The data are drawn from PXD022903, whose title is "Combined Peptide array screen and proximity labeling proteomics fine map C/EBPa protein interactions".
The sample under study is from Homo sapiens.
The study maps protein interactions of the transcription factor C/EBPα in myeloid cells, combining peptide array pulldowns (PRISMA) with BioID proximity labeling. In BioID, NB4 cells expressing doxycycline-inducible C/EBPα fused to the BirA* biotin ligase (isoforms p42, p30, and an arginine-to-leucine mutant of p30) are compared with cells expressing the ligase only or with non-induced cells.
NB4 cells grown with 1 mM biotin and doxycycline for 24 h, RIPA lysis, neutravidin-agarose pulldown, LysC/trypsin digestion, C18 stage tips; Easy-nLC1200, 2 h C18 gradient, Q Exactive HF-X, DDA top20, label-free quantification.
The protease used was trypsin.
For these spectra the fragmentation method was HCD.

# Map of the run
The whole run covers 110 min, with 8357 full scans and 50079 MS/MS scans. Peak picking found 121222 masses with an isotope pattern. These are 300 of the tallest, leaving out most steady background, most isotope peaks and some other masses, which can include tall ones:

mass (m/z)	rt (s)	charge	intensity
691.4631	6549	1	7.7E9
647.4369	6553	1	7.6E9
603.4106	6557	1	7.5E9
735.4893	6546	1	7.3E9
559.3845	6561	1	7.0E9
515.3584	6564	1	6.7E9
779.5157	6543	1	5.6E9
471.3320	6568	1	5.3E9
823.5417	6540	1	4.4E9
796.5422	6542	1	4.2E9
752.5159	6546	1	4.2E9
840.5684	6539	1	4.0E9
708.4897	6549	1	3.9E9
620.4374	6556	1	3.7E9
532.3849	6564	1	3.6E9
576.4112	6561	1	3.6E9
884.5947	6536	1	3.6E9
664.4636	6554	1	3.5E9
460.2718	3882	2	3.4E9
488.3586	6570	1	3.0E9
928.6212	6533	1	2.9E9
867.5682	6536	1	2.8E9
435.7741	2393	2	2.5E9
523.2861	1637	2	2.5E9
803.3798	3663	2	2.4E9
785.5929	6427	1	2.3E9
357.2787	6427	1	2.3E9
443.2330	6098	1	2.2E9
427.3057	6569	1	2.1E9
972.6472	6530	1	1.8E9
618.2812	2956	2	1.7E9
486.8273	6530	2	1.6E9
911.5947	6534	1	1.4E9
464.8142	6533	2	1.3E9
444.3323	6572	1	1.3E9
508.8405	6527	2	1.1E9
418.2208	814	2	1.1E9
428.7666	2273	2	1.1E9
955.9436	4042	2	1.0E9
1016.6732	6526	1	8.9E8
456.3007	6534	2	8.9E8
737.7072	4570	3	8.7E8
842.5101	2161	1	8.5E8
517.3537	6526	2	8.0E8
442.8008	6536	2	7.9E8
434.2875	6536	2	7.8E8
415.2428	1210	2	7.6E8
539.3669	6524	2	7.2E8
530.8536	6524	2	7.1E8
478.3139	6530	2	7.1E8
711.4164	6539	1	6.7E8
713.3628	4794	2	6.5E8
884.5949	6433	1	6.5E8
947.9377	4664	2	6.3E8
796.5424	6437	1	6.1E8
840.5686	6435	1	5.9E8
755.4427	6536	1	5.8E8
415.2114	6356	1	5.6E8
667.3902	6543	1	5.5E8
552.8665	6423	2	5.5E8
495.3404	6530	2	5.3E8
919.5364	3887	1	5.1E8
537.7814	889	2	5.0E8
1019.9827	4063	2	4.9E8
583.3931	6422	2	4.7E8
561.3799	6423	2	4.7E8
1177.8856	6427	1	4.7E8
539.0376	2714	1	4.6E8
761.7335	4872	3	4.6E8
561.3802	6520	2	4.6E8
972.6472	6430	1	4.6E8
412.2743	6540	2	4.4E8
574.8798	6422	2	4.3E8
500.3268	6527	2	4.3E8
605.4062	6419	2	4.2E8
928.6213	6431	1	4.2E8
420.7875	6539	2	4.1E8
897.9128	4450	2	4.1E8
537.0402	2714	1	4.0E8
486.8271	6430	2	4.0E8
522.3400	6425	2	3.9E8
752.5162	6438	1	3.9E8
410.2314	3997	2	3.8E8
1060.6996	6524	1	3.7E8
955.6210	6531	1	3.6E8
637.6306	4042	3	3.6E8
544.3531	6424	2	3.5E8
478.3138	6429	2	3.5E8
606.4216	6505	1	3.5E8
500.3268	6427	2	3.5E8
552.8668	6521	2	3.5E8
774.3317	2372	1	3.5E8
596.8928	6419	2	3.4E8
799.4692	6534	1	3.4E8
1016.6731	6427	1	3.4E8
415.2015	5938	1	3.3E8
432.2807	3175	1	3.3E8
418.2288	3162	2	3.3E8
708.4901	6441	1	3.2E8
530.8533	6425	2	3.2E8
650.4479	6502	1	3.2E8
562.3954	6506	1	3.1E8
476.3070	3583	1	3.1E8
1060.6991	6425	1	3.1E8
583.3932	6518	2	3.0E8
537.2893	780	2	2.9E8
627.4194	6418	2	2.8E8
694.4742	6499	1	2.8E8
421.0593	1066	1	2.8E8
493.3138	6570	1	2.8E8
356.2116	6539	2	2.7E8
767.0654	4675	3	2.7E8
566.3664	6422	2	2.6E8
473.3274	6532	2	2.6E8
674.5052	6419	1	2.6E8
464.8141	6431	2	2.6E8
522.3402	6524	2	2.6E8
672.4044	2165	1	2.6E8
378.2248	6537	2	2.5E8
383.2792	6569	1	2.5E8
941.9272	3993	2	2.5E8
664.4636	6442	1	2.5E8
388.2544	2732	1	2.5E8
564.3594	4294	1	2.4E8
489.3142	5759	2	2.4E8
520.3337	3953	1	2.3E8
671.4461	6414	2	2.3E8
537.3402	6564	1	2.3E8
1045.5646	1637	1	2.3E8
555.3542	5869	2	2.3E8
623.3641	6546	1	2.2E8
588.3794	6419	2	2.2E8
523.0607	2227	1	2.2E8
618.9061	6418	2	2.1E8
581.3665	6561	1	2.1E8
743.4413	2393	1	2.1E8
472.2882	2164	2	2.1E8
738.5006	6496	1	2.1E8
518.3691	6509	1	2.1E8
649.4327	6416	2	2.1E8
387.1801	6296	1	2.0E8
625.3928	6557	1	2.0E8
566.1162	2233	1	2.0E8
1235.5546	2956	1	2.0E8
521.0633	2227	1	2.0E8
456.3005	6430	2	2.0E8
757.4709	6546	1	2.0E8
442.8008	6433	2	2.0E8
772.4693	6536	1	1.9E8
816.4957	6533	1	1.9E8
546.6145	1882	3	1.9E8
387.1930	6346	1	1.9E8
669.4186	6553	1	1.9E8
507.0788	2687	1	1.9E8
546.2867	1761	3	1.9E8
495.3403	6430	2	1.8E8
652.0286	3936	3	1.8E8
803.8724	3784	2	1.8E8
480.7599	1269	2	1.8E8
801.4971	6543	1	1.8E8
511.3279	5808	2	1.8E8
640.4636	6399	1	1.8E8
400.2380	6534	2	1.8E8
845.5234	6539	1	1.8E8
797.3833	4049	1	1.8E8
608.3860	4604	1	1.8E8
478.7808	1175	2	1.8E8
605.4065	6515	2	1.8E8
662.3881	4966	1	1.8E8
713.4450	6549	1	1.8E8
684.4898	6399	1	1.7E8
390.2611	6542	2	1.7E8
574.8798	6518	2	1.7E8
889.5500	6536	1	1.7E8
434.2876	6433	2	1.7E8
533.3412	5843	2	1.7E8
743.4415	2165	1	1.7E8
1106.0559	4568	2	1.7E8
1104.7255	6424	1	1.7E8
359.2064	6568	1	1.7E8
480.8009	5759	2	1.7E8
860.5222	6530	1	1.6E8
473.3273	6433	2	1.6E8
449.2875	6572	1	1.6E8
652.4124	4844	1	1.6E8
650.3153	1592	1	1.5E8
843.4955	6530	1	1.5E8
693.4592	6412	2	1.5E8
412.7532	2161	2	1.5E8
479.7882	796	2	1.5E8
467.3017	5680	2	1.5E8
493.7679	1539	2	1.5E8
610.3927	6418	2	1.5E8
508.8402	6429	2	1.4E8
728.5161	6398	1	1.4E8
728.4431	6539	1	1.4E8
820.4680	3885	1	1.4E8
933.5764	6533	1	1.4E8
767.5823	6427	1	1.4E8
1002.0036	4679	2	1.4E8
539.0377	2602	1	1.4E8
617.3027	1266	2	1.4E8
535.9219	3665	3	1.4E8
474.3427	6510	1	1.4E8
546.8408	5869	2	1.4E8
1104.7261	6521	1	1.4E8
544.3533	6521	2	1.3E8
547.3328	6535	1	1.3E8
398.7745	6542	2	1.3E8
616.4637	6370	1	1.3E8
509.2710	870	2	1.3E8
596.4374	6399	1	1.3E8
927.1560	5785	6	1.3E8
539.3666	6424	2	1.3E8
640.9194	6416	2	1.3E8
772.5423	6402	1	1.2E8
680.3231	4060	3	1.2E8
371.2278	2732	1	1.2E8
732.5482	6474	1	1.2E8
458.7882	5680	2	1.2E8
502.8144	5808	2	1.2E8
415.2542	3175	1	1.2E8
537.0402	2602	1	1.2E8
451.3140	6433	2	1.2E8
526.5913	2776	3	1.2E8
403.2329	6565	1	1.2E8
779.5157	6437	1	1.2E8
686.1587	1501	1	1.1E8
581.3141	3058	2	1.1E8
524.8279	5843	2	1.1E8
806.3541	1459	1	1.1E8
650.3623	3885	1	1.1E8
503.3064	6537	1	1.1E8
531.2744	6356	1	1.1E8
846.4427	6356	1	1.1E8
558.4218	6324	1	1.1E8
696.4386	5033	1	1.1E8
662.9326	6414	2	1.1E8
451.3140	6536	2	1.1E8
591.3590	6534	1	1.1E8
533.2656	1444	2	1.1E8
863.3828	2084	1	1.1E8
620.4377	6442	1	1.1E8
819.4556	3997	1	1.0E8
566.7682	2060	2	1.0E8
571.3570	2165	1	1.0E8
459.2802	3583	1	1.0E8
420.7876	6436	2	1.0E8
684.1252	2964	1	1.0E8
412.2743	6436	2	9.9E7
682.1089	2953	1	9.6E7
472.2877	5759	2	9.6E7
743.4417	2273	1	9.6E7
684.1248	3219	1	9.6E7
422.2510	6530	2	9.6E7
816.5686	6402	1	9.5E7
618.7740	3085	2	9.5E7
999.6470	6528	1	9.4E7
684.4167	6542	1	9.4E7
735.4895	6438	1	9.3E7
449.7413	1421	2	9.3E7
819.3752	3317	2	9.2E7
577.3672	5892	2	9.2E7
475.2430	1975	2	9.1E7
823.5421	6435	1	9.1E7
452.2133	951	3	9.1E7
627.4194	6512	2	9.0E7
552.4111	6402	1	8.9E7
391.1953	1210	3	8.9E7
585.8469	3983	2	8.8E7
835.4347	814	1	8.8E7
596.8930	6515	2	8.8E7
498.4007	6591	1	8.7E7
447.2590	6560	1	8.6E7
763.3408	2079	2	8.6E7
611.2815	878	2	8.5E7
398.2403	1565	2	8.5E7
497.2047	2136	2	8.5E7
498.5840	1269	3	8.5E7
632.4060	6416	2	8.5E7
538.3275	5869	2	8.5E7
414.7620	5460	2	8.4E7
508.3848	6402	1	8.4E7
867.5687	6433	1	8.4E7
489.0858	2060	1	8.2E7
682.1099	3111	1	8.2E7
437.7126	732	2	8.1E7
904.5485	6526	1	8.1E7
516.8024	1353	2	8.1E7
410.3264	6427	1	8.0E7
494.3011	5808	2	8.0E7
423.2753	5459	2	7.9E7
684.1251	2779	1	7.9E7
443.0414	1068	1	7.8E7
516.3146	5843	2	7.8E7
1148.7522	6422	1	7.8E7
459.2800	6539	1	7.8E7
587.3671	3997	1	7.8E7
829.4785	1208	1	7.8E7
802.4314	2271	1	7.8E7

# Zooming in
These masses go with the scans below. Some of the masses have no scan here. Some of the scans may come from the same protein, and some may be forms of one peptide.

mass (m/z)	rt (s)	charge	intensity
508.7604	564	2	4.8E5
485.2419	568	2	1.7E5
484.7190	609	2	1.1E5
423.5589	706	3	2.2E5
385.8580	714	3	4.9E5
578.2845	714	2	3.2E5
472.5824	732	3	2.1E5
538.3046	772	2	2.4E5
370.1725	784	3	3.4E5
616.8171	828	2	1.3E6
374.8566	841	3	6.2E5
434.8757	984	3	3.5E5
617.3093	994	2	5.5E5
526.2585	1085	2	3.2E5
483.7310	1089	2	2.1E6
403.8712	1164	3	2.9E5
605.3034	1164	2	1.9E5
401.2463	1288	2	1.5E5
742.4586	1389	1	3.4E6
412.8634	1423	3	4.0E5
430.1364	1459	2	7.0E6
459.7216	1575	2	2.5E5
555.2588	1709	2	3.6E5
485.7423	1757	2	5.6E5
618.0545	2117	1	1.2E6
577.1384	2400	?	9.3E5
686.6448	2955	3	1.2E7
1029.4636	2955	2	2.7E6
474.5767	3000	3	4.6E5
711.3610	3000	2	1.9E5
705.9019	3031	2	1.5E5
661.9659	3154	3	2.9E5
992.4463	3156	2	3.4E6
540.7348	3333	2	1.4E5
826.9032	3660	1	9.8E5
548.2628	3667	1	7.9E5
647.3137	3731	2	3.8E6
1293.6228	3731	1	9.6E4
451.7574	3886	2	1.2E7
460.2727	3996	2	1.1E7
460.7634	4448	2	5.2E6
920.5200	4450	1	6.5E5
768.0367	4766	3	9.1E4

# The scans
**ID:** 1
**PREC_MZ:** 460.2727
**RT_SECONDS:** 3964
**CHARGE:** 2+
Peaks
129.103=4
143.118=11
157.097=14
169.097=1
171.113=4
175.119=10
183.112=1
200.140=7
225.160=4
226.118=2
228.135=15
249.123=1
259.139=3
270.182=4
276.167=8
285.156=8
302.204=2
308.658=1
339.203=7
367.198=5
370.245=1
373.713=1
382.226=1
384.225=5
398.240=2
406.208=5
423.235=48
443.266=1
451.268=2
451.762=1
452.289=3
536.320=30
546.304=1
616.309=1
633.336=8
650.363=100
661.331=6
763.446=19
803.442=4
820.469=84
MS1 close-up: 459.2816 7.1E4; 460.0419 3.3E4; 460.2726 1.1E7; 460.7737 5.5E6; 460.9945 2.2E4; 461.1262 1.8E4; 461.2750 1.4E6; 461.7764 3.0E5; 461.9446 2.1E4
Peaks accounted for: 175.119 (y1+); 276.167 (y2+); 423.235 (y3+); 536.320 (y4+); 650.363 (y5+); 763.446 (y6+); 382.226 (y6++); 820.469 (y7+); 157.097 (b2+); 270.182 (b3+); 384.225 (b4+); 259.139 (y2-NH3+); 406.208 (y3-NH3+); 633.336 (y5-NH3+); 373.713 (y6-NH3++); 803.442 (y7-NH3+); 367.198 (b4-NH3+); 129.103 (a2+); 451.268 (prec-H2O++); 451.762 (prec-NH3++); 143.118 (internal GI-CO); 171.113 (internal GI); 200.140 (internal IN-CO); 228.135 (internal IN); 249.123 (internal FT); 285.156 (internal GIN); 398.240 (internal GINI)
Leading candidate: VGINIFTR
Assignment confidence: high, 99%
Other candidates: nothing close

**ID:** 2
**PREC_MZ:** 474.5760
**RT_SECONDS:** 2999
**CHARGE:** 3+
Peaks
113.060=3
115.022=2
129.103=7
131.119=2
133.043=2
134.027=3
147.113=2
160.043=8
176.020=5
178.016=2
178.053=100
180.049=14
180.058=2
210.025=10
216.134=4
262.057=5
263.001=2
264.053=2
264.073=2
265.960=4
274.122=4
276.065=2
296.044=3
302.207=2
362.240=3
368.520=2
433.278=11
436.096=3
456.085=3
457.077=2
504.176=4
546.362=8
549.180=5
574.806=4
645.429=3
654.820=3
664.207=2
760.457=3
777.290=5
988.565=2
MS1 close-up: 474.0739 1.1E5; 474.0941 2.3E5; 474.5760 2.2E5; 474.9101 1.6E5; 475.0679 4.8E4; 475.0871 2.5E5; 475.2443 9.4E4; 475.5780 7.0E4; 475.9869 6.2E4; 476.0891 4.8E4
Peaks accounted for: 147.113 (y1+); 362.240 (y3+); 433.278 (y4+); 546.362 (y5+); 645.429 (y6+); 760.457 (y7+); 988.565 (y9+); 574.806 (y10++); 654.820 (y11++); 274.122 (b2+); 549.180 (b4+); 777.290 (b6+); 129.103 (y1-H2O+); 436.096 (internal C[Carbamidomethyl]C[Carbamidomethyl]D); 504.176 (internal C[Carbamidomethyl]DLD); 133.043 (C(cam) immonium)
Leading candidate: IC[Carbamidomethyl]C[Carbamidomethyl]DLDVLASKK
Assignment confidence: high, 99%
Other candidates: nothing close

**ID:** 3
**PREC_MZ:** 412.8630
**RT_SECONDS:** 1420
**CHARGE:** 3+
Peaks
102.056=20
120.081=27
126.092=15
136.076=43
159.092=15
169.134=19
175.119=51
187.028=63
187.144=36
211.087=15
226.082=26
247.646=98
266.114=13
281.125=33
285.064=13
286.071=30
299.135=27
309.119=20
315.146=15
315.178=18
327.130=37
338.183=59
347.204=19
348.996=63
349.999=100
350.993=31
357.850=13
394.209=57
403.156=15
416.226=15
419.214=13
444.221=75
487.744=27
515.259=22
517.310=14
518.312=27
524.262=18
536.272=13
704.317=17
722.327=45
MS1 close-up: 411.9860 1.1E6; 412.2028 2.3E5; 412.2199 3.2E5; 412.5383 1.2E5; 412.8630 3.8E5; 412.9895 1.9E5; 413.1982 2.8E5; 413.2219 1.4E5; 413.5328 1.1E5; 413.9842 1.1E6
Peaks accounted for: 175.119 (y1+); 338.183 (y2+); 524.262 (y3+); 722.327 (y5+); 315.178 (b3+); 444.221 (b4+); 515.259 (b5+); 704.317 (y5-H2O+); 416.226 (a4+); 102.056 (E immonium); 136.076 (Y immonium); 159.092 (W immonium)
Leading candidate: SRAEAE[Dehydrated]SWYR
Assignment confidence: low, 45%
Other candidates: SRAEAES[Dehydrated]WYR (low, 40%)

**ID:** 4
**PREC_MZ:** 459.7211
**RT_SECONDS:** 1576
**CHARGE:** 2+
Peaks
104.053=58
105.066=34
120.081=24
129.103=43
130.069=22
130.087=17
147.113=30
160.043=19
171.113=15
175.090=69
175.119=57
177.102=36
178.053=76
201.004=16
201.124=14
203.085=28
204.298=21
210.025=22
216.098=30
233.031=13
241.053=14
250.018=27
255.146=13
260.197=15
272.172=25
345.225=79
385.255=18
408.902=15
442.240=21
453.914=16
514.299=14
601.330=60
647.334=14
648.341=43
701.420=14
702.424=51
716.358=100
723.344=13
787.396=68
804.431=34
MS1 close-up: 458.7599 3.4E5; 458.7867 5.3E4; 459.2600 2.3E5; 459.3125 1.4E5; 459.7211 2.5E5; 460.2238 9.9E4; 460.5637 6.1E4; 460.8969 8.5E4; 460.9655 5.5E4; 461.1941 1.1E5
Peaks accounted for: 175.119 (y1+); 272.172 (y2+); 385.255 (y3+); 514.299 (y4+); 601.330 (y5+); 716.358 (y6+); 787.396 (y7+); 203.085 (b2+); 255.146 (y2-NH3+); 175.090 (a2+); 104.053 (M immonium)
Leading candidate: MADSEIPR
Assignment confidence: high, 99%
Other candidates: nothing close

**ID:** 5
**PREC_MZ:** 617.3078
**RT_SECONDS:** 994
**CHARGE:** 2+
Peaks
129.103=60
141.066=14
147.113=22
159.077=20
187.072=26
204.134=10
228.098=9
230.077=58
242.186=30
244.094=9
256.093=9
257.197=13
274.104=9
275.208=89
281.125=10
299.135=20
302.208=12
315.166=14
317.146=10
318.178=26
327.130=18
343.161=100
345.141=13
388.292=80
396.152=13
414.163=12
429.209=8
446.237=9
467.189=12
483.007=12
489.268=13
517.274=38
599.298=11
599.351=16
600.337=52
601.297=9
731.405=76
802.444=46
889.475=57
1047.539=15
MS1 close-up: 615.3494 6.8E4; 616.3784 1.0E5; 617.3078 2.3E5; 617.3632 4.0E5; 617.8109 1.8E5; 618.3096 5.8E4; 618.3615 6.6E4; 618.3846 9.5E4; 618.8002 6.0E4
Peaks accounted for: 147.113 (y1+); 204.134 (y2+); 318.178 (y3+); 446.237 (y4+); 517.274 (y5+); 731.405 (y7+); 802.444 (y8+); 889.475 (y9+); 1047.539 (y11+); 187.072 (b2+); 244.094 (b3+); 345.141 (b4+); 129.103 (y1-H2O+); 429.209 (y4-NH3+); 601.297 (y6-NH3+); 327.130 (b4-H2O+); 414.163 (b5-H2O+); 159.077 (a2+); 317.146 (a4+); 256.093 (internal N[Deamidated]GT-H2O); 274.104 (internal N[Deamidated]GT)
Leading candidate: AN[Deamidated]GTSALTAQNGK
Assignment confidence: high, 98%
Other candidates: nothing close

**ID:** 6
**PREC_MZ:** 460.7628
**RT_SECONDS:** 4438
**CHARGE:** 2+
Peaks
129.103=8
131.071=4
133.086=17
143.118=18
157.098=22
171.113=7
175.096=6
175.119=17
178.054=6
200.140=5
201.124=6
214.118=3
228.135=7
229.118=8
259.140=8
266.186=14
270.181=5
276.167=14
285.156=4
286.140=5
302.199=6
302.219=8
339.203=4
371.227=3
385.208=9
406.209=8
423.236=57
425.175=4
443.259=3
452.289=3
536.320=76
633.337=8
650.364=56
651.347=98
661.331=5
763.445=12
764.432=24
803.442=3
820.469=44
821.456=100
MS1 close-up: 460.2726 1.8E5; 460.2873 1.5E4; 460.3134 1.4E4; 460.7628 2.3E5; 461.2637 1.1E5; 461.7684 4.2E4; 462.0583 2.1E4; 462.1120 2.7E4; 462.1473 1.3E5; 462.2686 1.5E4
Relative to scan 1, this peptide measures about 0.98 Da heavier. Shared peaks include that scan's b2+, b3+, y1+, y2+, y3+ and y4+. Moved by the same mass: scan 1's b4+ to 385.208, y5+ to 651.347, y6+ to 764.432, y7+ to 821.456.
Peaks accounted for: 175.119 (y1+); 276.167 (y2+); 423.236 (y3+); 536.320 (y4+); 651.347 (y5+); 764.432 (y6+); 821.456 (y7+); 157.098 (b2+); 270.181 (b3+); 385.208 (b4+); 259.140 (y2-NH3+); 406.209 (y3-NH3+); 633.337 (y5-H2O+); 803.442 (y7-H2O+); 129.103 (a2+); 143.118 (internal GI-CO); 171.113 (internal GI); 201.124 (internal IN[Deamidated]-CO); 229.118 (internal IN[Deamidated]); 286.140 (internal GIN[Deamidated])
Leading candidate: VGIN[Deamidated]IFTR
Assignment confidence: high, 98%
Other candidates: nothing close

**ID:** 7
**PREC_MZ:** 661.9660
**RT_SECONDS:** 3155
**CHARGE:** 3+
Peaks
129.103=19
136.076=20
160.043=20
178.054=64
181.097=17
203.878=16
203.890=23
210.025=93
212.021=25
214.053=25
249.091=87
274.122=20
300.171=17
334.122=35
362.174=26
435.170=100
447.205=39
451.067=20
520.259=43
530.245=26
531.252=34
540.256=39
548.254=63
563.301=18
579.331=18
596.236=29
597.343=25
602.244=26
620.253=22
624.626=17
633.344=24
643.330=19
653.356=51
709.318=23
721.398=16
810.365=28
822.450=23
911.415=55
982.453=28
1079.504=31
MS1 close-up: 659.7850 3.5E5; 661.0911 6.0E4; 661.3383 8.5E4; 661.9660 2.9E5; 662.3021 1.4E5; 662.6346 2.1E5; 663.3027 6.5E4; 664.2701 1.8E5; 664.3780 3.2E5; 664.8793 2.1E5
Peaks accounted for: 596.236 (y5+); 709.318 (y6+); 810.365 (y7+); 911.415 (y8+); 982.453 (y9+); 1079.504 (y10+); 540.256 (y10++); 274.122 (b2+); 620.253 (b5+); 129.103 (y1-H2O+); 447.205 (y8-H2O++); 531.252 (y10-H2O++); 602.244 (b5-H2O+)
Leading candidate: LC[Carbamidomethyl]C[Carbamidomethyl]SVPTSPATTIC[Carbamidomethyl]SSDK
Assignment confidence: fairly high, 90%
Other candidates: nothing close

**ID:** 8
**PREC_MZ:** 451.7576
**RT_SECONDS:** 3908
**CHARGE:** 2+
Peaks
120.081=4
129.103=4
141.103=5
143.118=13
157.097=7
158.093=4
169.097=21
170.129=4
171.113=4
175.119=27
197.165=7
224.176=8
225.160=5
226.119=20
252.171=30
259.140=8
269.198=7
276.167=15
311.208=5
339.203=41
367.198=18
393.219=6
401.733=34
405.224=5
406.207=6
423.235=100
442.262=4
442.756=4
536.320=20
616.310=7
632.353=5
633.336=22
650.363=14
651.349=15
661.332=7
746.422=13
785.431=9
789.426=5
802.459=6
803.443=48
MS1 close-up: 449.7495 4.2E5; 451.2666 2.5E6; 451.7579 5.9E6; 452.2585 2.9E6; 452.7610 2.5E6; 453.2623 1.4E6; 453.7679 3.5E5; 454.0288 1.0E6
Compared with scan 1, the neutral mass is about 17.03 Da lighter. Shared peaks include scan 1's b2+, y1+, y2+, y3+ and y4+. Moved by the same mass: that scan's b4+ to 367.198, y5+ to 633.336, y6+ to 746.422, y7+ to 803.443.
Peaks accounted for: 175.119 (y1+); 276.167 (y2+); 423.235 (y3+); 536.320 (y4+); 633.336 (y5+); 746.422 (y6+); 803.443 (y7+); 157.097 (b2+); 367.198 (b4+); 158.093 (y1-NH3+); 259.140 (y2-NH3+); 405.224 (y3-H2O+); 406.207 (y3-NH3+); 616.310 (y5-NH3+); 785.431 (y7-H2O+); 393.219 (y7-H2O++); 252.171 (b3-H2O+); 129.103 (a2+); 339.203 (a4+); 442.756 (prec-H2O++); 143.118 (internal GI-CO); 171.113 (internal GI); 120.081 (F immonium)
Leading candidate: VGIN[Ammonia-loss]IFTR
Assignment confidence: medium, 75%
Other candidates: nothing close

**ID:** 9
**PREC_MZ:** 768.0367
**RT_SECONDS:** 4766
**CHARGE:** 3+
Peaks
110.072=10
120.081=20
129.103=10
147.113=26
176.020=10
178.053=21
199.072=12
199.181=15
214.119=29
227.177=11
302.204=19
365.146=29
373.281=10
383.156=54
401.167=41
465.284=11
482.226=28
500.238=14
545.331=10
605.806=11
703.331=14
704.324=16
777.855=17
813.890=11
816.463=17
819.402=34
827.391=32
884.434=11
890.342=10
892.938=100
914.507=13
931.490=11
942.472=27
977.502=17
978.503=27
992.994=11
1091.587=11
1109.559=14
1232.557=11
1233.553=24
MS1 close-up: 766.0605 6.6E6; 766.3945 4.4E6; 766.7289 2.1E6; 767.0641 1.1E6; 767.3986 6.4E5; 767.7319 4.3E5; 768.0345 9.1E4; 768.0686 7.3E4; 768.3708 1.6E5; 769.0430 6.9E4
Peaks accounted for: none
Leading candidate: no reliable match

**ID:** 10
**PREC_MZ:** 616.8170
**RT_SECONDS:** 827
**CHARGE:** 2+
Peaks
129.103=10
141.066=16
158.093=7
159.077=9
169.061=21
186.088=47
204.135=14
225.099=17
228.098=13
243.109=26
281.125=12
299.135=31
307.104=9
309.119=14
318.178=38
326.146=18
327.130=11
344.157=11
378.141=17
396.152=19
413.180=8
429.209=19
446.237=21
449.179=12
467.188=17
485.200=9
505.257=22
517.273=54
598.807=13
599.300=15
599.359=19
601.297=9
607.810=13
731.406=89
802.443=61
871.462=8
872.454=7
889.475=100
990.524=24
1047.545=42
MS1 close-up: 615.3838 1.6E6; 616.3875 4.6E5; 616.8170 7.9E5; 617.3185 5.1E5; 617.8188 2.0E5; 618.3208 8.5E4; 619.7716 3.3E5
Relative to scan 5, this peptide measures about 0.98 Da lighter. Recurring here: that scan's y2+, y3+, y4+, y5+, y7+, y8+, y9+ and y11+. Moved by the same mass: scan 5's b2+ to 186.088, b3+ to 243.109, b4+ to 344.157.
Peaks accounted for: 204.135 (y2+); 318.178 (y3+); 446.237 (y4+); 517.273 (y5+); 731.406 (y7+); 802.443 (y8+); 889.475 (y9+); 990.524 (y10+); 1047.545 (y11+); 186.088 (b2+); 243.109 (b3+); 344.157 (b4+); 129.103 (y1-H2O+); 429.209 (y4-NH3+); 601.297 (y6-NH3+); 871.462 (y9-H2O+); 872.454 (y9-NH3+); 169.061 (b2-NH3+); 225.099 (b3-H2O+); 326.146 (b4-H2O+); 327.130 (b4-NH3+); 413.180 (b5-H2O+); 485.200 (b6-NH3+); 158.093 (a2+); 607.810 (prec-H2O++); 141.066 (internal GT-H2O); 159.077 (internal GT)
Leading candidate: ANGTSALTAQNGK
Assignment confidence: high, 99%
Other candidates: nothing close

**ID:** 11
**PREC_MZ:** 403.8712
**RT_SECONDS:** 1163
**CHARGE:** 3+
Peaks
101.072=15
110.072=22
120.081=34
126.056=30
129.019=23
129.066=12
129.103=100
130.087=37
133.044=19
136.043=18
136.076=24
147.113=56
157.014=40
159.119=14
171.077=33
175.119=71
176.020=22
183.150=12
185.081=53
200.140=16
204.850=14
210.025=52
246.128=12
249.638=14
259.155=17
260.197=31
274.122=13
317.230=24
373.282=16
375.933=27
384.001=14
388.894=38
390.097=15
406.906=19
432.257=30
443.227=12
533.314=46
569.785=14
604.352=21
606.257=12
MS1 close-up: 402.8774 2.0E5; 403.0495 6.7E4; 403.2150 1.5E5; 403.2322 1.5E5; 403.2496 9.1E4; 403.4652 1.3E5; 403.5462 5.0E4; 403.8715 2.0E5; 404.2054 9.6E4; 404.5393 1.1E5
Peaks accounted for: 147.113 (y1+); 260.197 (y2+); 373.282 (y3+); 533.314 (y4+); 604.352 (y5+); 569.785 (y9++); 200.140 (b2+); 443.227 (b4+); 606.257 (b5+); 129.103 (y1-H2O+); 130.087 (y1-NH3+); 101.072 (Q immonium); 133.044 (C(cam) immonium)
Leading candidate: AKQDM[Dioxidation]AC[Carbamidomethyl]LLK
Assignment confidence: fairly high, 90%
Other candidates: nothing close

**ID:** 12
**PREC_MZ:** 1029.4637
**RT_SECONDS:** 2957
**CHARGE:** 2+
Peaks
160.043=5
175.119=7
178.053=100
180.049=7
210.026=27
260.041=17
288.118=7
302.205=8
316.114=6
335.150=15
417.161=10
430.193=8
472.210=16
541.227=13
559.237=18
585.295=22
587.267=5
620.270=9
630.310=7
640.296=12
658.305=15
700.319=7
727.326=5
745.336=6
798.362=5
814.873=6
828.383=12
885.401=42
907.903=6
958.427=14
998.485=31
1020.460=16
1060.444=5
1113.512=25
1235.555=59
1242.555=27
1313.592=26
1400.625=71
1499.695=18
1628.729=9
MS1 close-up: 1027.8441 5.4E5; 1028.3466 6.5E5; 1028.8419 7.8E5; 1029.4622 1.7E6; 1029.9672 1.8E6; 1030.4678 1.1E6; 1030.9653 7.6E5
Peaks accounted for: 175.119 (y1+); 335.150 (y2+); 472.210 (y3+); 585.295 (y4+); 700.319 (y5+); 828.383 (y7+); 885.401 (y8+); 998.485 (y9+); 1113.512 (y10+); 1242.555 (y11+); 1313.592 (y12+); 1400.625 (y13+); 1499.695 (y14+); 1628.729 (y15+); 814.873 (y15++); 907.903 (y17++); 958.427 (y18++); 430.193 (b5+); 559.237 (b6+); 658.305 (b7+); 745.336 (b8+); 1060.444 (b11+); 541.227 (b6-H2O+); 640.296 (b7-H2O+); 727.326 (b8-H2O+); 798.362 (b9-H2O+); 630.310 (a7+); 1020.460 (prec-H2O++); 288.118 (internal TGE); 316.114 (internal GEE); 417.161 (internal TGEE)
Leading candidate: AATGEEVSAEDLGGADLHC[Carbamidomethyl]R
Assignment confidence: high, 99%
Other candidates: nothing close

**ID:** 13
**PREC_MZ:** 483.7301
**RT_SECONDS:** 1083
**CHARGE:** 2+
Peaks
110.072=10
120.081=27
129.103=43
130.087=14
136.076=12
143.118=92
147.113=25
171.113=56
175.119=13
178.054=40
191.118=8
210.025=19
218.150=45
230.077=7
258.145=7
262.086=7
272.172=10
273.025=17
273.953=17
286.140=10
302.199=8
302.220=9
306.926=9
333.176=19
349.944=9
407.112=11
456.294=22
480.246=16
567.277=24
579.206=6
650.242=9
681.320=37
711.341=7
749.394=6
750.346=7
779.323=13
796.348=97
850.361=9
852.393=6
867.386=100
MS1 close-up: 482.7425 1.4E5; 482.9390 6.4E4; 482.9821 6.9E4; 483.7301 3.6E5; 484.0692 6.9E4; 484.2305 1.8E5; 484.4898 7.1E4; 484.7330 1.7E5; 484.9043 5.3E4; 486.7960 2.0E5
Peaks accounted for: 147.113 (y1+); 218.150 (y2+); 333.176 (y3+); 480.246 (y4+); 567.277 (y5+); 681.320 (y6+); 796.348 (y7+); 867.386 (y8+); 171.113 (b2+); 286.140 (b3+); 129.103 (y1-H2O+); 130.087 (y1-NH3+); 779.323 (y7-NH3+); 850.361 (y8-NH3+); 143.118 (a2+); 258.145 (a3+); 230.077 (internal DN); 120.081 (F immonium)
Leading candidate: VADNSFDAK
Assignment confidence: high, 99%
Other candidates: nothing close

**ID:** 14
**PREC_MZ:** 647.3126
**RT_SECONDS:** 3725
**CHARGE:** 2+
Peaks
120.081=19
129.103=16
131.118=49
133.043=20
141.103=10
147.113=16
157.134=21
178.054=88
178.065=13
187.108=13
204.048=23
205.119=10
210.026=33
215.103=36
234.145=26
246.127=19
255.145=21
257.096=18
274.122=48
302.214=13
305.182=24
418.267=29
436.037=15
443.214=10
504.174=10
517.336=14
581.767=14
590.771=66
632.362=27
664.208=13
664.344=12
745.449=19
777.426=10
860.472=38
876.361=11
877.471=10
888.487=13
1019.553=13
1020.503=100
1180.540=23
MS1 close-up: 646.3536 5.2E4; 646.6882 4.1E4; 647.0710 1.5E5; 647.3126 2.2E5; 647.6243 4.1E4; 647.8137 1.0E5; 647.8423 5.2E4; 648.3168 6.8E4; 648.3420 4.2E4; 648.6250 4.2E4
Against scan 2, this peptide measures about 128.10 Da lighter. Shared peaks include scan 2's b2+ and y1+. Shifted by that mass: scan 2's y3+ to 234.145 (y2+ here), y4+ to 305.182 (y3+ here), y5+ to 418.267 (y4+ here), y6+ to 517.336 (y5+ here), y7+ to 632.362 (y6+ here).
Peaks accounted for: 147.113 (y1+); 234.145 (y2+); 305.182 (y3+); 418.267 (y4+); 517.336 (y5+); 632.362 (y6+); 745.449 (y7+); 860.472 (y8+); 1020.503 (y9+); 1180.540 (y10+); 590.771 (y10++); 274.122 (b2+); 876.361 (b7+); 129.103 (y1-H2O+); 581.767 (y10-H2O++); 246.127 (a2+); 187.108 (internal DV-CO); 215.103 (internal DV); 443.214 (internal DLDV); 504.174 (internal C[Carbamidomethyl]DLD); 133.043 (C(cam) immonium)
Leading candidate: IC[Carbamidomethyl]C[Carbamidomethyl]DLDVLASK
Assignment confidence: high, 99%
Other candidates: nothing close

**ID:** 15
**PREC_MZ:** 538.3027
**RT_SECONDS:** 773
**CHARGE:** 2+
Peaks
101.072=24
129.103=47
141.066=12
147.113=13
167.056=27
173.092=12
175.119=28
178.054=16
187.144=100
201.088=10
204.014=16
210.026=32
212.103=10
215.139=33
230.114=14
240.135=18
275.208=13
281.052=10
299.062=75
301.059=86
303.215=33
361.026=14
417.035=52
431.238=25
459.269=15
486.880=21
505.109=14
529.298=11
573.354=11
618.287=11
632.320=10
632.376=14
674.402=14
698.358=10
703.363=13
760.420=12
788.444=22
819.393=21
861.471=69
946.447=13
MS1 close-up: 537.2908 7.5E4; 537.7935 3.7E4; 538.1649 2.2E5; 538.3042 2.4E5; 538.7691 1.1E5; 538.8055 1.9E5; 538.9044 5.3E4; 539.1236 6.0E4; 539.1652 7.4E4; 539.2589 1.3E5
Peaks accounted for: 147.113 (y1+); 275.208 (y2+); 760.420 (y6+); 861.471 (y7+); 431.238 (y7++); 215.139 (b2+); 129.103 (y1-H2O+); 187.144 (a2+); 529.298 (prec-H2O++); 101.072 (Q immonium)
Leading candidate: TLTQEVEKK
Assignment confidence: high, 99%
Other candidates: nothing close

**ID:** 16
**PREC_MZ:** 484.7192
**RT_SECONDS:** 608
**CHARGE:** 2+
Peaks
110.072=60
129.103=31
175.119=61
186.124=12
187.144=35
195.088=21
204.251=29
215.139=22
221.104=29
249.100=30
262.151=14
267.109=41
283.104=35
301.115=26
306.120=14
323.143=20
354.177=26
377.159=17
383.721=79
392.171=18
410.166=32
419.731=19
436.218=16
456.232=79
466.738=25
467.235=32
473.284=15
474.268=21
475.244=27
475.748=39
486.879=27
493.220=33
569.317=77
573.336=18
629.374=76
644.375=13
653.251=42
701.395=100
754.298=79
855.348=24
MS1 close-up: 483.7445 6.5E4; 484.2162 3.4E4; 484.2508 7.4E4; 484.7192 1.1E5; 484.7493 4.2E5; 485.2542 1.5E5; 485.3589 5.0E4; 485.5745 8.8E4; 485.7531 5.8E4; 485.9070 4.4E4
Peaks accounted for: 175.119 (y1+); 392.171 (y3+); 493.220 (y4+); 653.251 (y5+); 754.298 (y6+); 855.348 (y7+); 215.139 (b2+); 187.144 (a2+)
Leading candidate: LTTC[Carbamidomethyl]TGC[Carbamidomethyl]R
Assignment confidence: high, 99%
Other candidates: nothing close

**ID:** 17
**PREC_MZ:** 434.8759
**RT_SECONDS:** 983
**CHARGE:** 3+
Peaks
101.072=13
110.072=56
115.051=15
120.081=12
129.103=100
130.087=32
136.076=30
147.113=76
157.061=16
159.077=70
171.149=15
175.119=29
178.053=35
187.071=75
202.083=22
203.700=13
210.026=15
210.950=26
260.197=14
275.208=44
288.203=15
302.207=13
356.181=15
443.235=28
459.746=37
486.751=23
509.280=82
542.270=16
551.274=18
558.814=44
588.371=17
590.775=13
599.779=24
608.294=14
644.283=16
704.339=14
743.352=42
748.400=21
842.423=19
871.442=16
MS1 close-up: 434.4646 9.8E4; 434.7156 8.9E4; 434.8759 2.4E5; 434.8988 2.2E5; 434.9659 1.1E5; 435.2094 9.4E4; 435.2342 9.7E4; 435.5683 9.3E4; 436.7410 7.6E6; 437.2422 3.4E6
Peaks accounted for: 147.113 (y1+); 260.197 (y2+); 588.371 (y5+); 748.400 (y6+); 443.235 (y7++); 486.751 (y8++); 551.274 (y9++); 608.294 (y10++); 202.083 (b2+); 129.103 (y1-H2O+); 130.087 (y1-NH3+); 542.270 (y9-H2O++); 599.779 (y10-NH3++); 101.072 (Q immonium); 110.072 (H immonium)
Leading candidate: SNESHC[Carbamidomethyl]SLQIK
Assignment confidence: high, 99%
Other candidates: nothing close

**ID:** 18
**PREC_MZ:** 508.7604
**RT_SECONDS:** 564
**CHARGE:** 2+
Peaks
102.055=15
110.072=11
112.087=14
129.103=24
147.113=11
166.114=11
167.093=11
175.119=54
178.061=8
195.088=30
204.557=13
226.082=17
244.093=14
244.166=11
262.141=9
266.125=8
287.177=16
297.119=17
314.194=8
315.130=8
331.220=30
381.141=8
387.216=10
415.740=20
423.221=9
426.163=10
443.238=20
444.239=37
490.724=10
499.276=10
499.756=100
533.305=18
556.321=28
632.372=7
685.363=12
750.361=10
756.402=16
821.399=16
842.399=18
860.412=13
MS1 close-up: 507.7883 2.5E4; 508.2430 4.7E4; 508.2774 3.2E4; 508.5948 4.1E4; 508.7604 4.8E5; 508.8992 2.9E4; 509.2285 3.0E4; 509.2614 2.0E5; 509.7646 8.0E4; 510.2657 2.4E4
Peaks accounted for: 175.119 (y1+); 331.220 (y2+); 287.177 (y4++); 387.216 (y6++); 444.239 (y7++); 244.093 (b2+); 315.130 (b3+); 842.399 (b7+); 314.194 (y2-NH3+); 443.238 (y3-NH3+); 556.321 (y4-NH3+); 685.363 (y5-NH3+); 756.402 (y6-NH3+); 226.082 (b2-H2O+); 297.119 (b3-H2O+); 426.163 (b4-H2O+); 102.055 (a1+); 499.756 (prec-H2O++); 112.087 (R-NH3 immonium)
Leading candidate: ENAELERR
Assignment confidence: high, 99%
Other candidates: nothing close

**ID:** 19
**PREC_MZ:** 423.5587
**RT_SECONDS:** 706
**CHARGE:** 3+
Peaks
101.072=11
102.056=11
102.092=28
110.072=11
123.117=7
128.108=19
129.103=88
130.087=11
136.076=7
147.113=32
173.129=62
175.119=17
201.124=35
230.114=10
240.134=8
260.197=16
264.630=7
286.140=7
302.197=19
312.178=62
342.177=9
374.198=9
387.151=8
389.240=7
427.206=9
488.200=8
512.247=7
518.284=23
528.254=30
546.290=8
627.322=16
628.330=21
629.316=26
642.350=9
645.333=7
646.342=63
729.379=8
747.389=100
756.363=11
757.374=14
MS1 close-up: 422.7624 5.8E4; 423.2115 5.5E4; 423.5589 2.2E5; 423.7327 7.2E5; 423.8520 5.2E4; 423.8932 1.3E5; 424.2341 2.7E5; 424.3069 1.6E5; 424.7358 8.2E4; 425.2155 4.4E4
Peaks accounted for: 175.119 (y1+); 312.178 (y2+); 427.206 (y3+); 528.254 (y4+); 264.630 (y4++); 627.322 (y5+); 756.363 (y6+); 642.350 (b6+); 512.247 (y9-H2O++); 286.140 (internal EGV); 102.056 (E immonium); 110.072 (H immonium)
Leading candidate: VKEGVEVTDHR
Assignment confidence: high, 99%
Other candidates: nothing close

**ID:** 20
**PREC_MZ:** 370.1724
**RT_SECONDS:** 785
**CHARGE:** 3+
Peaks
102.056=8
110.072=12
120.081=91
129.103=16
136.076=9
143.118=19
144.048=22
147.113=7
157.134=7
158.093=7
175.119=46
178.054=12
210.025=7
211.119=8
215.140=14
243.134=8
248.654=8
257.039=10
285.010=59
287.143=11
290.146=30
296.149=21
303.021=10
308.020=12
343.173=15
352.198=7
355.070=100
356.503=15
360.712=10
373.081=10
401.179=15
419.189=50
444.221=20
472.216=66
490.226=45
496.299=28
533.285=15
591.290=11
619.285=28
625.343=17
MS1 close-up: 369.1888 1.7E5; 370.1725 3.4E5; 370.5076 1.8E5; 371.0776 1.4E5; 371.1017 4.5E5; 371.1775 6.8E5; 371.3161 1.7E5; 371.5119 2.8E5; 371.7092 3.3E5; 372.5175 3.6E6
Peaks accounted for: 175.119 (y1+); 290.146 (y2+); 419.189 (y3+); 490.226 (y4+); 343.173 (b3+); 472.216 (b4+); 619.285 (b5+); 158.093 (y1-NH3+); 401.179 (y3-H2O+); 211.119 (b2-NH3+); 444.221 (a4+); 591.290 (a5+); 102.056 (E immonium); 120.081 (F immonium)
Leading candidate: ARDEFAEDR
Assignment confidence: high, 99%
Other candidates: nothing close

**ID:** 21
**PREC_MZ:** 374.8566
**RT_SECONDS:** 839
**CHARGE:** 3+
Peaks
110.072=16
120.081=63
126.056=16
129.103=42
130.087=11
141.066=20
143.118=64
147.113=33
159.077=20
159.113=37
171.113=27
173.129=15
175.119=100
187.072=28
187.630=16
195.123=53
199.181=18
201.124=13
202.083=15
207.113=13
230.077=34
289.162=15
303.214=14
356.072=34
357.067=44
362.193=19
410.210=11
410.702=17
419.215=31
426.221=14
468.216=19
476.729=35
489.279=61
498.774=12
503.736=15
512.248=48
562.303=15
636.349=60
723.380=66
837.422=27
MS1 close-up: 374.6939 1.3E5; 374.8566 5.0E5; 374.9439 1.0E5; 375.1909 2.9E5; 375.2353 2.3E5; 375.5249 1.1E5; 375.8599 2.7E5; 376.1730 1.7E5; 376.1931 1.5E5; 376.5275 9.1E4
Compared with scan 13, the neutral mass is about 156.10 Da heavier. Shared peaks include that scan's b2+. Shifted by that mass: scan 13's y1+ to 303.214 (y2+ here), y3+ to 489.279 (y4+ here), y4+ to 636.349 (y5+ here), y5+ to 723.380 (y6+ here), y6+ to 837.422 (y7+ here).
Peaks accounted for: 175.119 (y1+); 303.214 (y2+); 187.630 (y3++); 489.279 (y4+); 636.349 (y5+); 723.380 (y6+); 362.193 (y6++); 837.422 (y7+); 419.215 (y7++); 476.729 (y8++); 512.248 (y9++); 171.113 (b2+); 410.210 (y7-H2O++); 410.702 (y7-NH3++); 468.216 (y8-NH3++); 503.736 (y9-NH3++); 143.118 (a2+); 159.077 (internal AD-CO); 187.072 (internal AD); 202.083 (internal NS); 230.077 (internal DN); 120.081 (F immonium)
Leading candidate: VADNSFDAKR
Assignment confidence: high, 99%
Other candidates: nothing close

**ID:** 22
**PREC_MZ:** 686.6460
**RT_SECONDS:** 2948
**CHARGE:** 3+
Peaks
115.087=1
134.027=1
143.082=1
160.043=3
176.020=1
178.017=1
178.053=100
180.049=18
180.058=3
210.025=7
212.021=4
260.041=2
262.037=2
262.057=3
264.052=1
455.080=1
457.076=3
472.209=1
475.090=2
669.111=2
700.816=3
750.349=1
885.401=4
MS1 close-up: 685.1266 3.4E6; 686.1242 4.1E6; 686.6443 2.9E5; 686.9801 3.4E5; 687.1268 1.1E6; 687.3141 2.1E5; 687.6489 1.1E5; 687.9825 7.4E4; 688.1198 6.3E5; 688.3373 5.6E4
Peaks accounted for: 472.209 (y3+); 885.401 (y8+); 700.816 (y13++); 750.349 (y14++); 143.082 (b2+); 115.087 (a2+)
Leading candidate: AATGEEVSAEDLGGADLHC[Carbamidomethyl]R
Assignment confidence: fairly high, 90%
Other candidates: nothing close

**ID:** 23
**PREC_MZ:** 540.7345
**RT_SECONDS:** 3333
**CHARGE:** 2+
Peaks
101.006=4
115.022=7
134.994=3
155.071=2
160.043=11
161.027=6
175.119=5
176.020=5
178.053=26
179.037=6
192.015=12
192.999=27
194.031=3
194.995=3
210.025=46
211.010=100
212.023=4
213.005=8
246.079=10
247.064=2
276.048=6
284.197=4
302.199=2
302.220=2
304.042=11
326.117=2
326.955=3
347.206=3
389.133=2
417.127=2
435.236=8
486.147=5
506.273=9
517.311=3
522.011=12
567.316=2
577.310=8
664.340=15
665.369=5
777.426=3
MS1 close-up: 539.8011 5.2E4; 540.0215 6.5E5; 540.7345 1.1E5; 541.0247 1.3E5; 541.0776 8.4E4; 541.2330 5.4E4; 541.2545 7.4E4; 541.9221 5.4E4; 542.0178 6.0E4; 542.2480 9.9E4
Peaks accounted for: 175.119 (y1+); 435.236 (y3+); 506.273 (y4+); 577.310 (y5+); 664.340 (y6+); 777.426 (y7+); 304.042 (b2+); 417.127 (b3+); 486.147 (b4-H2O+); 276.048 (a2+); 389.133 (a3+)
Leading candidate: C[Pyro-carbamidomethyl]C[Carbamidomethyl]ISAAPYR
Assignment confidence: fairly high, 90%
Other candidates: nothing close

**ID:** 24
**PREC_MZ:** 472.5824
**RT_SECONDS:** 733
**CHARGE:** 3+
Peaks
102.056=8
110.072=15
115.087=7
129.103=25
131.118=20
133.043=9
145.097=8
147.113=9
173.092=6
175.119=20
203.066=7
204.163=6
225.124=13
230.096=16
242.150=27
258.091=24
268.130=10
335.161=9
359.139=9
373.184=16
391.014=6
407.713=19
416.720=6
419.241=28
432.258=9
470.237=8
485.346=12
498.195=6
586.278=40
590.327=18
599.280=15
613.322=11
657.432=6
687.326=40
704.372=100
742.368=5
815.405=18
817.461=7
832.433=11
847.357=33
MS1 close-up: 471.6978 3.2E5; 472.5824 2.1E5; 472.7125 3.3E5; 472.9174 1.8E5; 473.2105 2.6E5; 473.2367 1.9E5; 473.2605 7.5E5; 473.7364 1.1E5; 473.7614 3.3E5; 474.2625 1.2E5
Peaks accounted for: 147.113 (y1+); 485.346 (y4+); 657.432 (y6+); 817.461 (y7+); 373.184 (b3+); 470.237 (b4+); 599.280 (b5+); 129.103 (y1-H2O+); 102.056 (E immonium); 133.043 (C(cam) immonium)
Leading candidate: RTDPEC[Carbamidomethyl]TAPIKK
Assignment confidence: fairly high, 90%
Other candidates: nothing close

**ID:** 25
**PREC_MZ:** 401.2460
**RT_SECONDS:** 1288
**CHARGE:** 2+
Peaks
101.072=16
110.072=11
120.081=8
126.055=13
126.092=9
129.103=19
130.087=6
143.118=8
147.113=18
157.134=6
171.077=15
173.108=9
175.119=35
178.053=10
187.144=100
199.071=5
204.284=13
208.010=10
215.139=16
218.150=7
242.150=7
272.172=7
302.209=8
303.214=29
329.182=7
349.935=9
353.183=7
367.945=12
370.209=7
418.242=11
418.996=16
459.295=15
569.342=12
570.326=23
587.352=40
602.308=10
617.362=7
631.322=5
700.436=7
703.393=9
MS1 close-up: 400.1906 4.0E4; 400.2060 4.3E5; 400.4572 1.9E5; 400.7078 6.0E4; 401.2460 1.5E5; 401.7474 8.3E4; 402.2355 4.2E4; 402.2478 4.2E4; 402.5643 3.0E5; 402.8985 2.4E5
Peaks accounted for: 147.113 (y1+); 218.150 (y2+); 459.295 (y4+); 587.352 (y5+); 700.436 (y6+); 215.139 (b2+); 129.103 (y1-H2O+); 130.087 (y1-NH3+); 329.182 (y3-NH3+); 570.326 (y5-NH3+); 187.144 (a2+); 242.150 (internal LQ); 370.209 (internal QLQ); 101.072 (Q immonium)
Leading candidate: TLQLQAK
Assignment confidence: high, 99%
Other candidates: nothing close

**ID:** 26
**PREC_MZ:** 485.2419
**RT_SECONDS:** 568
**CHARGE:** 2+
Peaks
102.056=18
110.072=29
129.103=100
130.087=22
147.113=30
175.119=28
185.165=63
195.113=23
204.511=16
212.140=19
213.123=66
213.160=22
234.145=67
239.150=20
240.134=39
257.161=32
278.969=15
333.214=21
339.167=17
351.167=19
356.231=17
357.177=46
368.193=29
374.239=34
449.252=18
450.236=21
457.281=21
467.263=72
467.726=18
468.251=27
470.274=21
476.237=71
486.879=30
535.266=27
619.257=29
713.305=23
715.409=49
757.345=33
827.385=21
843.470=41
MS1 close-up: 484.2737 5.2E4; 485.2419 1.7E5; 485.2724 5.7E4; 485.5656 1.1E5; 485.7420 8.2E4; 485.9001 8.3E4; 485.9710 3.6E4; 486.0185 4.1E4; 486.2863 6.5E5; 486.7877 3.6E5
Peaks accounted for: 147.113 (y1+); 234.145 (y2+); 333.214 (y3+); 470.274 (y4+); 129.103 (y1-H2O+); 130.087 (y1-NH3+); 619.257 (b6-H2O+); 102.056 (a1+); 476.237 (prec-H2O++); 110.072 (H immonium)
Leading candidate: EGANQHVSK
Assignment confidence: high, 99%
Other candidates: nothing close

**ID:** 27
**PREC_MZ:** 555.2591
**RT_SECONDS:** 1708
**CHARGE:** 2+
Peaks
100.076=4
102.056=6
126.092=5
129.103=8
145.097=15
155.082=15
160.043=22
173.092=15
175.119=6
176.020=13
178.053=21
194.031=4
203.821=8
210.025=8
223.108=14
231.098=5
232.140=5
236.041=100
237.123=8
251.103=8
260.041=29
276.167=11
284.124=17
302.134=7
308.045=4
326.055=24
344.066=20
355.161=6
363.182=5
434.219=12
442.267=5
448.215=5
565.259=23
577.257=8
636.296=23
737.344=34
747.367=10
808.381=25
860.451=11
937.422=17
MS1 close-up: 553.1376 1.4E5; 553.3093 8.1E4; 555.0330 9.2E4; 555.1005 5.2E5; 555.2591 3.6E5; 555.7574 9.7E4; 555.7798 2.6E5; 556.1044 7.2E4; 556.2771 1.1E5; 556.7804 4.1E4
Peaks accounted for: 175.119 (y1+); 232.140 (y2+); 363.182 (y3+); 434.219 (y4+); 565.259 (y5+); 636.296 (y6+); 737.344 (y7+); 808.381 (y8+); 937.422 (y9+); 173.092 (b2+); 302.134 (b3+); 155.082 (b2-H2O+); 284.124 (b3-H2O+); 355.161 (b4-H2O+); 145.097 (a2+); 102.056 (E immonium)
Leading candidate: ATEATAMAMGR
Assignment confidence: high, 99%
Other candidates: nothing close

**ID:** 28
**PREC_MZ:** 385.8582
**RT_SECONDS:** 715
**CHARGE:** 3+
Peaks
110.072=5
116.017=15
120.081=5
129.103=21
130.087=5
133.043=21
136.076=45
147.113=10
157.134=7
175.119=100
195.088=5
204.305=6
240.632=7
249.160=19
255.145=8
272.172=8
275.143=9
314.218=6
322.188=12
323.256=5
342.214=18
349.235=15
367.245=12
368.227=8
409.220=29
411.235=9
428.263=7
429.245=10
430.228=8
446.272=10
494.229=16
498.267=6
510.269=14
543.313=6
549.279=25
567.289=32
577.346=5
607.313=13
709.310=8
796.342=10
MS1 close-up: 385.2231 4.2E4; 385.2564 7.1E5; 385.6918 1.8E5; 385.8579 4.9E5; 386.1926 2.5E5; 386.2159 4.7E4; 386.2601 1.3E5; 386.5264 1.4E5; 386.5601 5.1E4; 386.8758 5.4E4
Peaks accounted for: 175.119 (y1+); 322.188 (y2+); 409.220 (y3+); 510.269 (y4+); 567.289 (y5+); 342.214 (b4+); 429.245 (b5+); 549.279 (y5-H2O+); 275.143 (y5-H2O++); 709.310 (y6-H2O+); 796.342 (y7-H2O+); 411.235 (b5-H2O+); 314.218 (a4+); 120.081 (F immonium); 133.043 (C(cam) immonium)
Leading candidate: KGGVSC[Carbamidomethyl]GTSFR
Assignment confidence: high, 99%
Other candidates: nothing close

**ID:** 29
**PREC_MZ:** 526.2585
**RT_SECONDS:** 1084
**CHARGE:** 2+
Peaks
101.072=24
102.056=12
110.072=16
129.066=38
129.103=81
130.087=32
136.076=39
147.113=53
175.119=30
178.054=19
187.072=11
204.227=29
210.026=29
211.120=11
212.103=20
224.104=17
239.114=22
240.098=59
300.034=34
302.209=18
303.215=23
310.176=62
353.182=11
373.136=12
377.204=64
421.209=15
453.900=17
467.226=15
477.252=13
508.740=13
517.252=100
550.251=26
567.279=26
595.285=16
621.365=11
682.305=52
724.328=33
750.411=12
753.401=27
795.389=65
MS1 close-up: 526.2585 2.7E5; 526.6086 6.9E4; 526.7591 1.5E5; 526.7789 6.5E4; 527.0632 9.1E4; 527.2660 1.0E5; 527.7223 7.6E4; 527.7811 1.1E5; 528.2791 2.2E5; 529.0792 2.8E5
Peaks accounted for: 147.113 (y1+); 310.176 (y2+); 567.279 (y4+); 682.305 (y5+); 795.389 (y6+); 129.103 (y1-H2O+); 130.087 (y1-NH3+); 421.209 (y3-H2O+); 550.251 (y4-NH3+); 239.114 (b2-H2O+); 240.098 (b2-NH3+); 353.182 (b3-NH3+); 467.226 (b4-H2O+); 595.285 (b5-H2O+); 724.328 (b6-H2O+); 101.072 (a1+); 517.252 (prec-H2O++); 373.136 (internal DQE); 102.056 (E immonium); 136.076 (Y immonium)
Leading candidate: QQLDQEYK
Assignment confidence: high, 99%
Other candidates: nothing close

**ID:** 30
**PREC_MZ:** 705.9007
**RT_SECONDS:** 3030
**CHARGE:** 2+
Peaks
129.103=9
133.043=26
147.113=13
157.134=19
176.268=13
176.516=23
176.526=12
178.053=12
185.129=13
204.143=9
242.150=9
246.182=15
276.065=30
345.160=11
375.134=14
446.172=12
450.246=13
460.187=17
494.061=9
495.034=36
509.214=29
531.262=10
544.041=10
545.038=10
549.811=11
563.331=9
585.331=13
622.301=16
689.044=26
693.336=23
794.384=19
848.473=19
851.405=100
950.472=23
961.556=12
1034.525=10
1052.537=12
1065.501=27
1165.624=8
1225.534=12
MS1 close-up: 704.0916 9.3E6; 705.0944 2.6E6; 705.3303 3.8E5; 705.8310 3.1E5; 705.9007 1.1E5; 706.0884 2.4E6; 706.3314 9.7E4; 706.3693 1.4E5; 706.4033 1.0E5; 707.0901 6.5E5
Peaks accounted for: 147.113 (y1+); 246.182 (y2+); 848.473 (y8+); 961.556 (y9+); 549.811 (y10++); 585.331 (y11++); 242.150 (b2+); 450.246 (b4+); 563.331 (b5+); 1052.537 (b10+); 1165.624 (b11+); 129.103 (y1-H2O+); 1034.525 (b10-H2O+)
Leading candidate: LQAHISDTSVIVK
Assignment confidence: high, 99%
Other candidates: nothing close

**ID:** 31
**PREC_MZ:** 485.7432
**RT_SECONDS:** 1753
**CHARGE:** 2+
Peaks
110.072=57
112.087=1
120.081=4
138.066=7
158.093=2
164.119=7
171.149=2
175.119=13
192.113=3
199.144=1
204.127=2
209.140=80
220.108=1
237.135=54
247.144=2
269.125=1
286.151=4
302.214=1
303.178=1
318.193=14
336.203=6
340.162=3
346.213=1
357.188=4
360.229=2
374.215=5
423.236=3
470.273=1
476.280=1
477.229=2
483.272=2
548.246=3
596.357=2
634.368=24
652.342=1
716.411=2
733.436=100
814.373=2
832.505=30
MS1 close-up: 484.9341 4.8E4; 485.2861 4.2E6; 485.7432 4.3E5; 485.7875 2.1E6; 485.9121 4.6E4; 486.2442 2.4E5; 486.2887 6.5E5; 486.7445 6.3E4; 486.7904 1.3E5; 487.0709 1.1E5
Peaks accounted for: 175.119 (y1+); 423.236 (y3+); 814.373 (y6+); 548.246 (b4+); 158.093 (y1-NH3+); 477.229 (prec-NH3++); 112.087 (R-NH3 immonium); 120.081 (F immonium)
Leading candidate: RFEDFTR
Assignment confidence: fairly high, 85%
Other candidates: nothing close
Likely co-fragmented peptide: HVVFIAQR/2 at m/z 485.29, with 237.135 (b2+); 303.178 (y2+); 336.203 (b3+); 374.215 (y3+); 483.272 (b4+); 596.357 (b5+); 634.368 (y5+); 733.436 (y6+); 832.505 (y7+)

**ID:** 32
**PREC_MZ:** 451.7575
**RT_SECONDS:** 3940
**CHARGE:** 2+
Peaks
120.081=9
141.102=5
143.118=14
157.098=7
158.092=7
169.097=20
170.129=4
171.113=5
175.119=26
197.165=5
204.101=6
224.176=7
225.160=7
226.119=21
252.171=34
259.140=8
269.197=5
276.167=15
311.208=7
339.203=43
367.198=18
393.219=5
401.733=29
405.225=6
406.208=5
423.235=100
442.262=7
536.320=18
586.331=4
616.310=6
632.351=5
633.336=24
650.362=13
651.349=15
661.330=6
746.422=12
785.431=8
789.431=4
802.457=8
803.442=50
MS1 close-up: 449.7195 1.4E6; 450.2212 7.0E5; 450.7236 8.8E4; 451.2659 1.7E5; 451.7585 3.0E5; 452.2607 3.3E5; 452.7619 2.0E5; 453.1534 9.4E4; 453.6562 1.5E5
Compared with scan 1, the neutral mass is about 17.03 Da lighter. The peaks in common include scan 1's b2+, y1+, y2+, y3+ and y4+. Shifted by that mass: scan 1's b4+ to 367.198, y5+ to 633.336, y6+ to 746.422, y7+ to 803.442.
Peaks accounted for: 175.119 (y1+); 276.167 (y2+); 423.235 (y3+); 536.320 (y4+); 633.336 (y5+); 746.422 (y6+); 803.442 (y7+); 157.098 (b2+); 367.198 (b4+); 158.092 (y1-NH3+); 259.140 (y2-NH3+); 405.225 (y3-H2O+); 406.208 (y3-NH3+); 616.310 (y5-NH3+); 785.431 (y7-H2O+); 393.219 (y7-H2O++); 252.171 (b3-H2O+); 339.203 (a4+); 143.118 (internal GI-CO); 171.113 (internal GI); 120.081 (F immonium)
Leading candidate: VGIN[Ammonia-loss]IFTR
Assignment confidence: medium, 75%
Other candidates: nothing close

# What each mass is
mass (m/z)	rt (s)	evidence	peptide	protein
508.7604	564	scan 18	ENAELERR	-
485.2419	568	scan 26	EGANQHVSK	DDX42
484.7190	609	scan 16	LTTC[Carbamidomethyl]TGC[Carbamidomethyl]R	ZMYM2
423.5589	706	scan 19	VKEGVEVTDHR	ACACB
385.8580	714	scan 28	KGGVSC[Carbamidomethyl]GTSFR	WAPL
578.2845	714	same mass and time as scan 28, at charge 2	KGGVSC[Carbamidomethyl]GTSFR	WAPL
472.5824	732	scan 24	RTDPEC[Carbamidomethyl]TAPIKK	CMTR1
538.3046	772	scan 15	TLTQEVEKK	ELF1
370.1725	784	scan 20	ARDEFAEDR	ACACB
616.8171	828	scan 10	ANGTSALTAQNGK	NOLC1
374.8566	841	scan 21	VADNSFDAKR	NOLC1
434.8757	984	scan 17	SNESHC[Carbamidomethyl]SLQIK	CMTR1
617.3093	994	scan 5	AN[Deamidated]GTSALTAQNGK	NOLC1
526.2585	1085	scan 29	QQLDQEYK	DDX52
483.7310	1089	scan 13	VADNSFDAK	NOLC1
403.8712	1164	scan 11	AKQDM[Dioxidation]AC[Carbamidomethyl]LLK	KRT85 (or a close relative), a contaminant
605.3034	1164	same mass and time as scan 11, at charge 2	AKQDM[Dioxidation]AC[Carbamidomethyl]LLK	KRT85 (or a close relative), a contaminant
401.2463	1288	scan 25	TLQLQAK	TRAF3IP3
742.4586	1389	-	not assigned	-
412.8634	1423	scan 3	SRAEAE[Dehydrated]SWYR (site uncertain)	KRT85 (or a close relative), a contaminant
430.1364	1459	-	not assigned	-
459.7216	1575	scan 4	MADSEIPR	SYMPK
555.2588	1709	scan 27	ATEATAMAMGR	GATAD2A
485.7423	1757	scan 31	RFEDFTR	ACACB
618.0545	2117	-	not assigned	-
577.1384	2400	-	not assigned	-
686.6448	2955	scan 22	AATGEEVSAEDLGGADLHC[Carbamidomethyl]R	MCCC2
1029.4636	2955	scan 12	AATGEEVSAEDLGGADLHC[Carbamidomethyl]R	MCCC2
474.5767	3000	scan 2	IC[Carbamidomethyl]C[Carbamidomethyl]DLDVLASKK	PCCB
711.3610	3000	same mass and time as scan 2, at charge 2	IC[Carbamidomethyl]C[Carbamidomethyl]DLDVLASKK	PCCB
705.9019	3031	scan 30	LQAHISDTSVIVK	KRT85 (or a close relative), a contaminant
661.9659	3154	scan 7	LC[Carbamidomethyl]C[Carbamidomethyl]SVPTSPATTIC[Carbamidomethyl]SSDK	-
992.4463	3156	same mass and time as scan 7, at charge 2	LC[Carbamidomethyl]C[Carbamidomethyl]SVPTSPATTIC[Carbamidomethyl]SSDK	-
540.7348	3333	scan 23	C[Pyro-carbamidomethyl]C[Carbamidomethyl]ISAAPYR	KRT85 (or a close relative), a contaminant
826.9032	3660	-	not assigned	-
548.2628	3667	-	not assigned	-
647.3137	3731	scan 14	IC[Carbamidomethyl]C[Carbamidomethyl]DLDVLASK	PCCB
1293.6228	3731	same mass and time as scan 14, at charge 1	IC[Carbamidomethyl]C[Carbamidomethyl]DLDVLASK	PCCB
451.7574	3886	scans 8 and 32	VGIN[Ammonia-loss]IFTR (uncertain)	AVD of Gallus gallus, a contaminant, if the peptide is right
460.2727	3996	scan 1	VGINIFTR	AVD of Gallus gallus, a contaminant
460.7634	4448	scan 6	VGIN[Deamidated]IFTR	AVD of Gallus gallus, a contaminant
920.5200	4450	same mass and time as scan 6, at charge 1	VGIN[Deamidated]IFTR	AVD of Gallus gallus, a contaminant
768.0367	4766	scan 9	not assigned	-

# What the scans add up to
- Scans 2 and 14: 2 peptides of Propionyl-CoA carboxylase beta chain, mitochondrial (PCCB, P05166). These scans cover residues 515-526 of its 539 residues.
- Scans 3, 11, 23 and 30: 4 peptides of Keratin, type II cuticular Hb5 (KRT85, P78386), a common contaminant. These scans cover residues 32-40, 267-279, 306-315 and 395-404 of its 507 residues. 2 of the peptides could also come from a close relative.
- Scans 5, 10, 13 and 21: 3 peptides of Nucleolar and coiled-body phosphoprotein 1 (NOLC1, Q14978). These scans cover residues 546-558 and 639-648 of its 699 residues.
- Scans 17 and 24: 2 peptides of Cap-specific mRNA (nucleoside-2'-O-)-methyltransferase 1 (CMTR1, Q8N1G2). These scans cover residues 4-15 and 499-509 of its 835 residues.
- Scans 19, 20 and 31: 3 peptides of Acetyl-CoA carboxylase 2 (ACACB, O00763). These scans cover residues 1374-1380, 1479-1487 and 1529-1539 of its 2458 residues.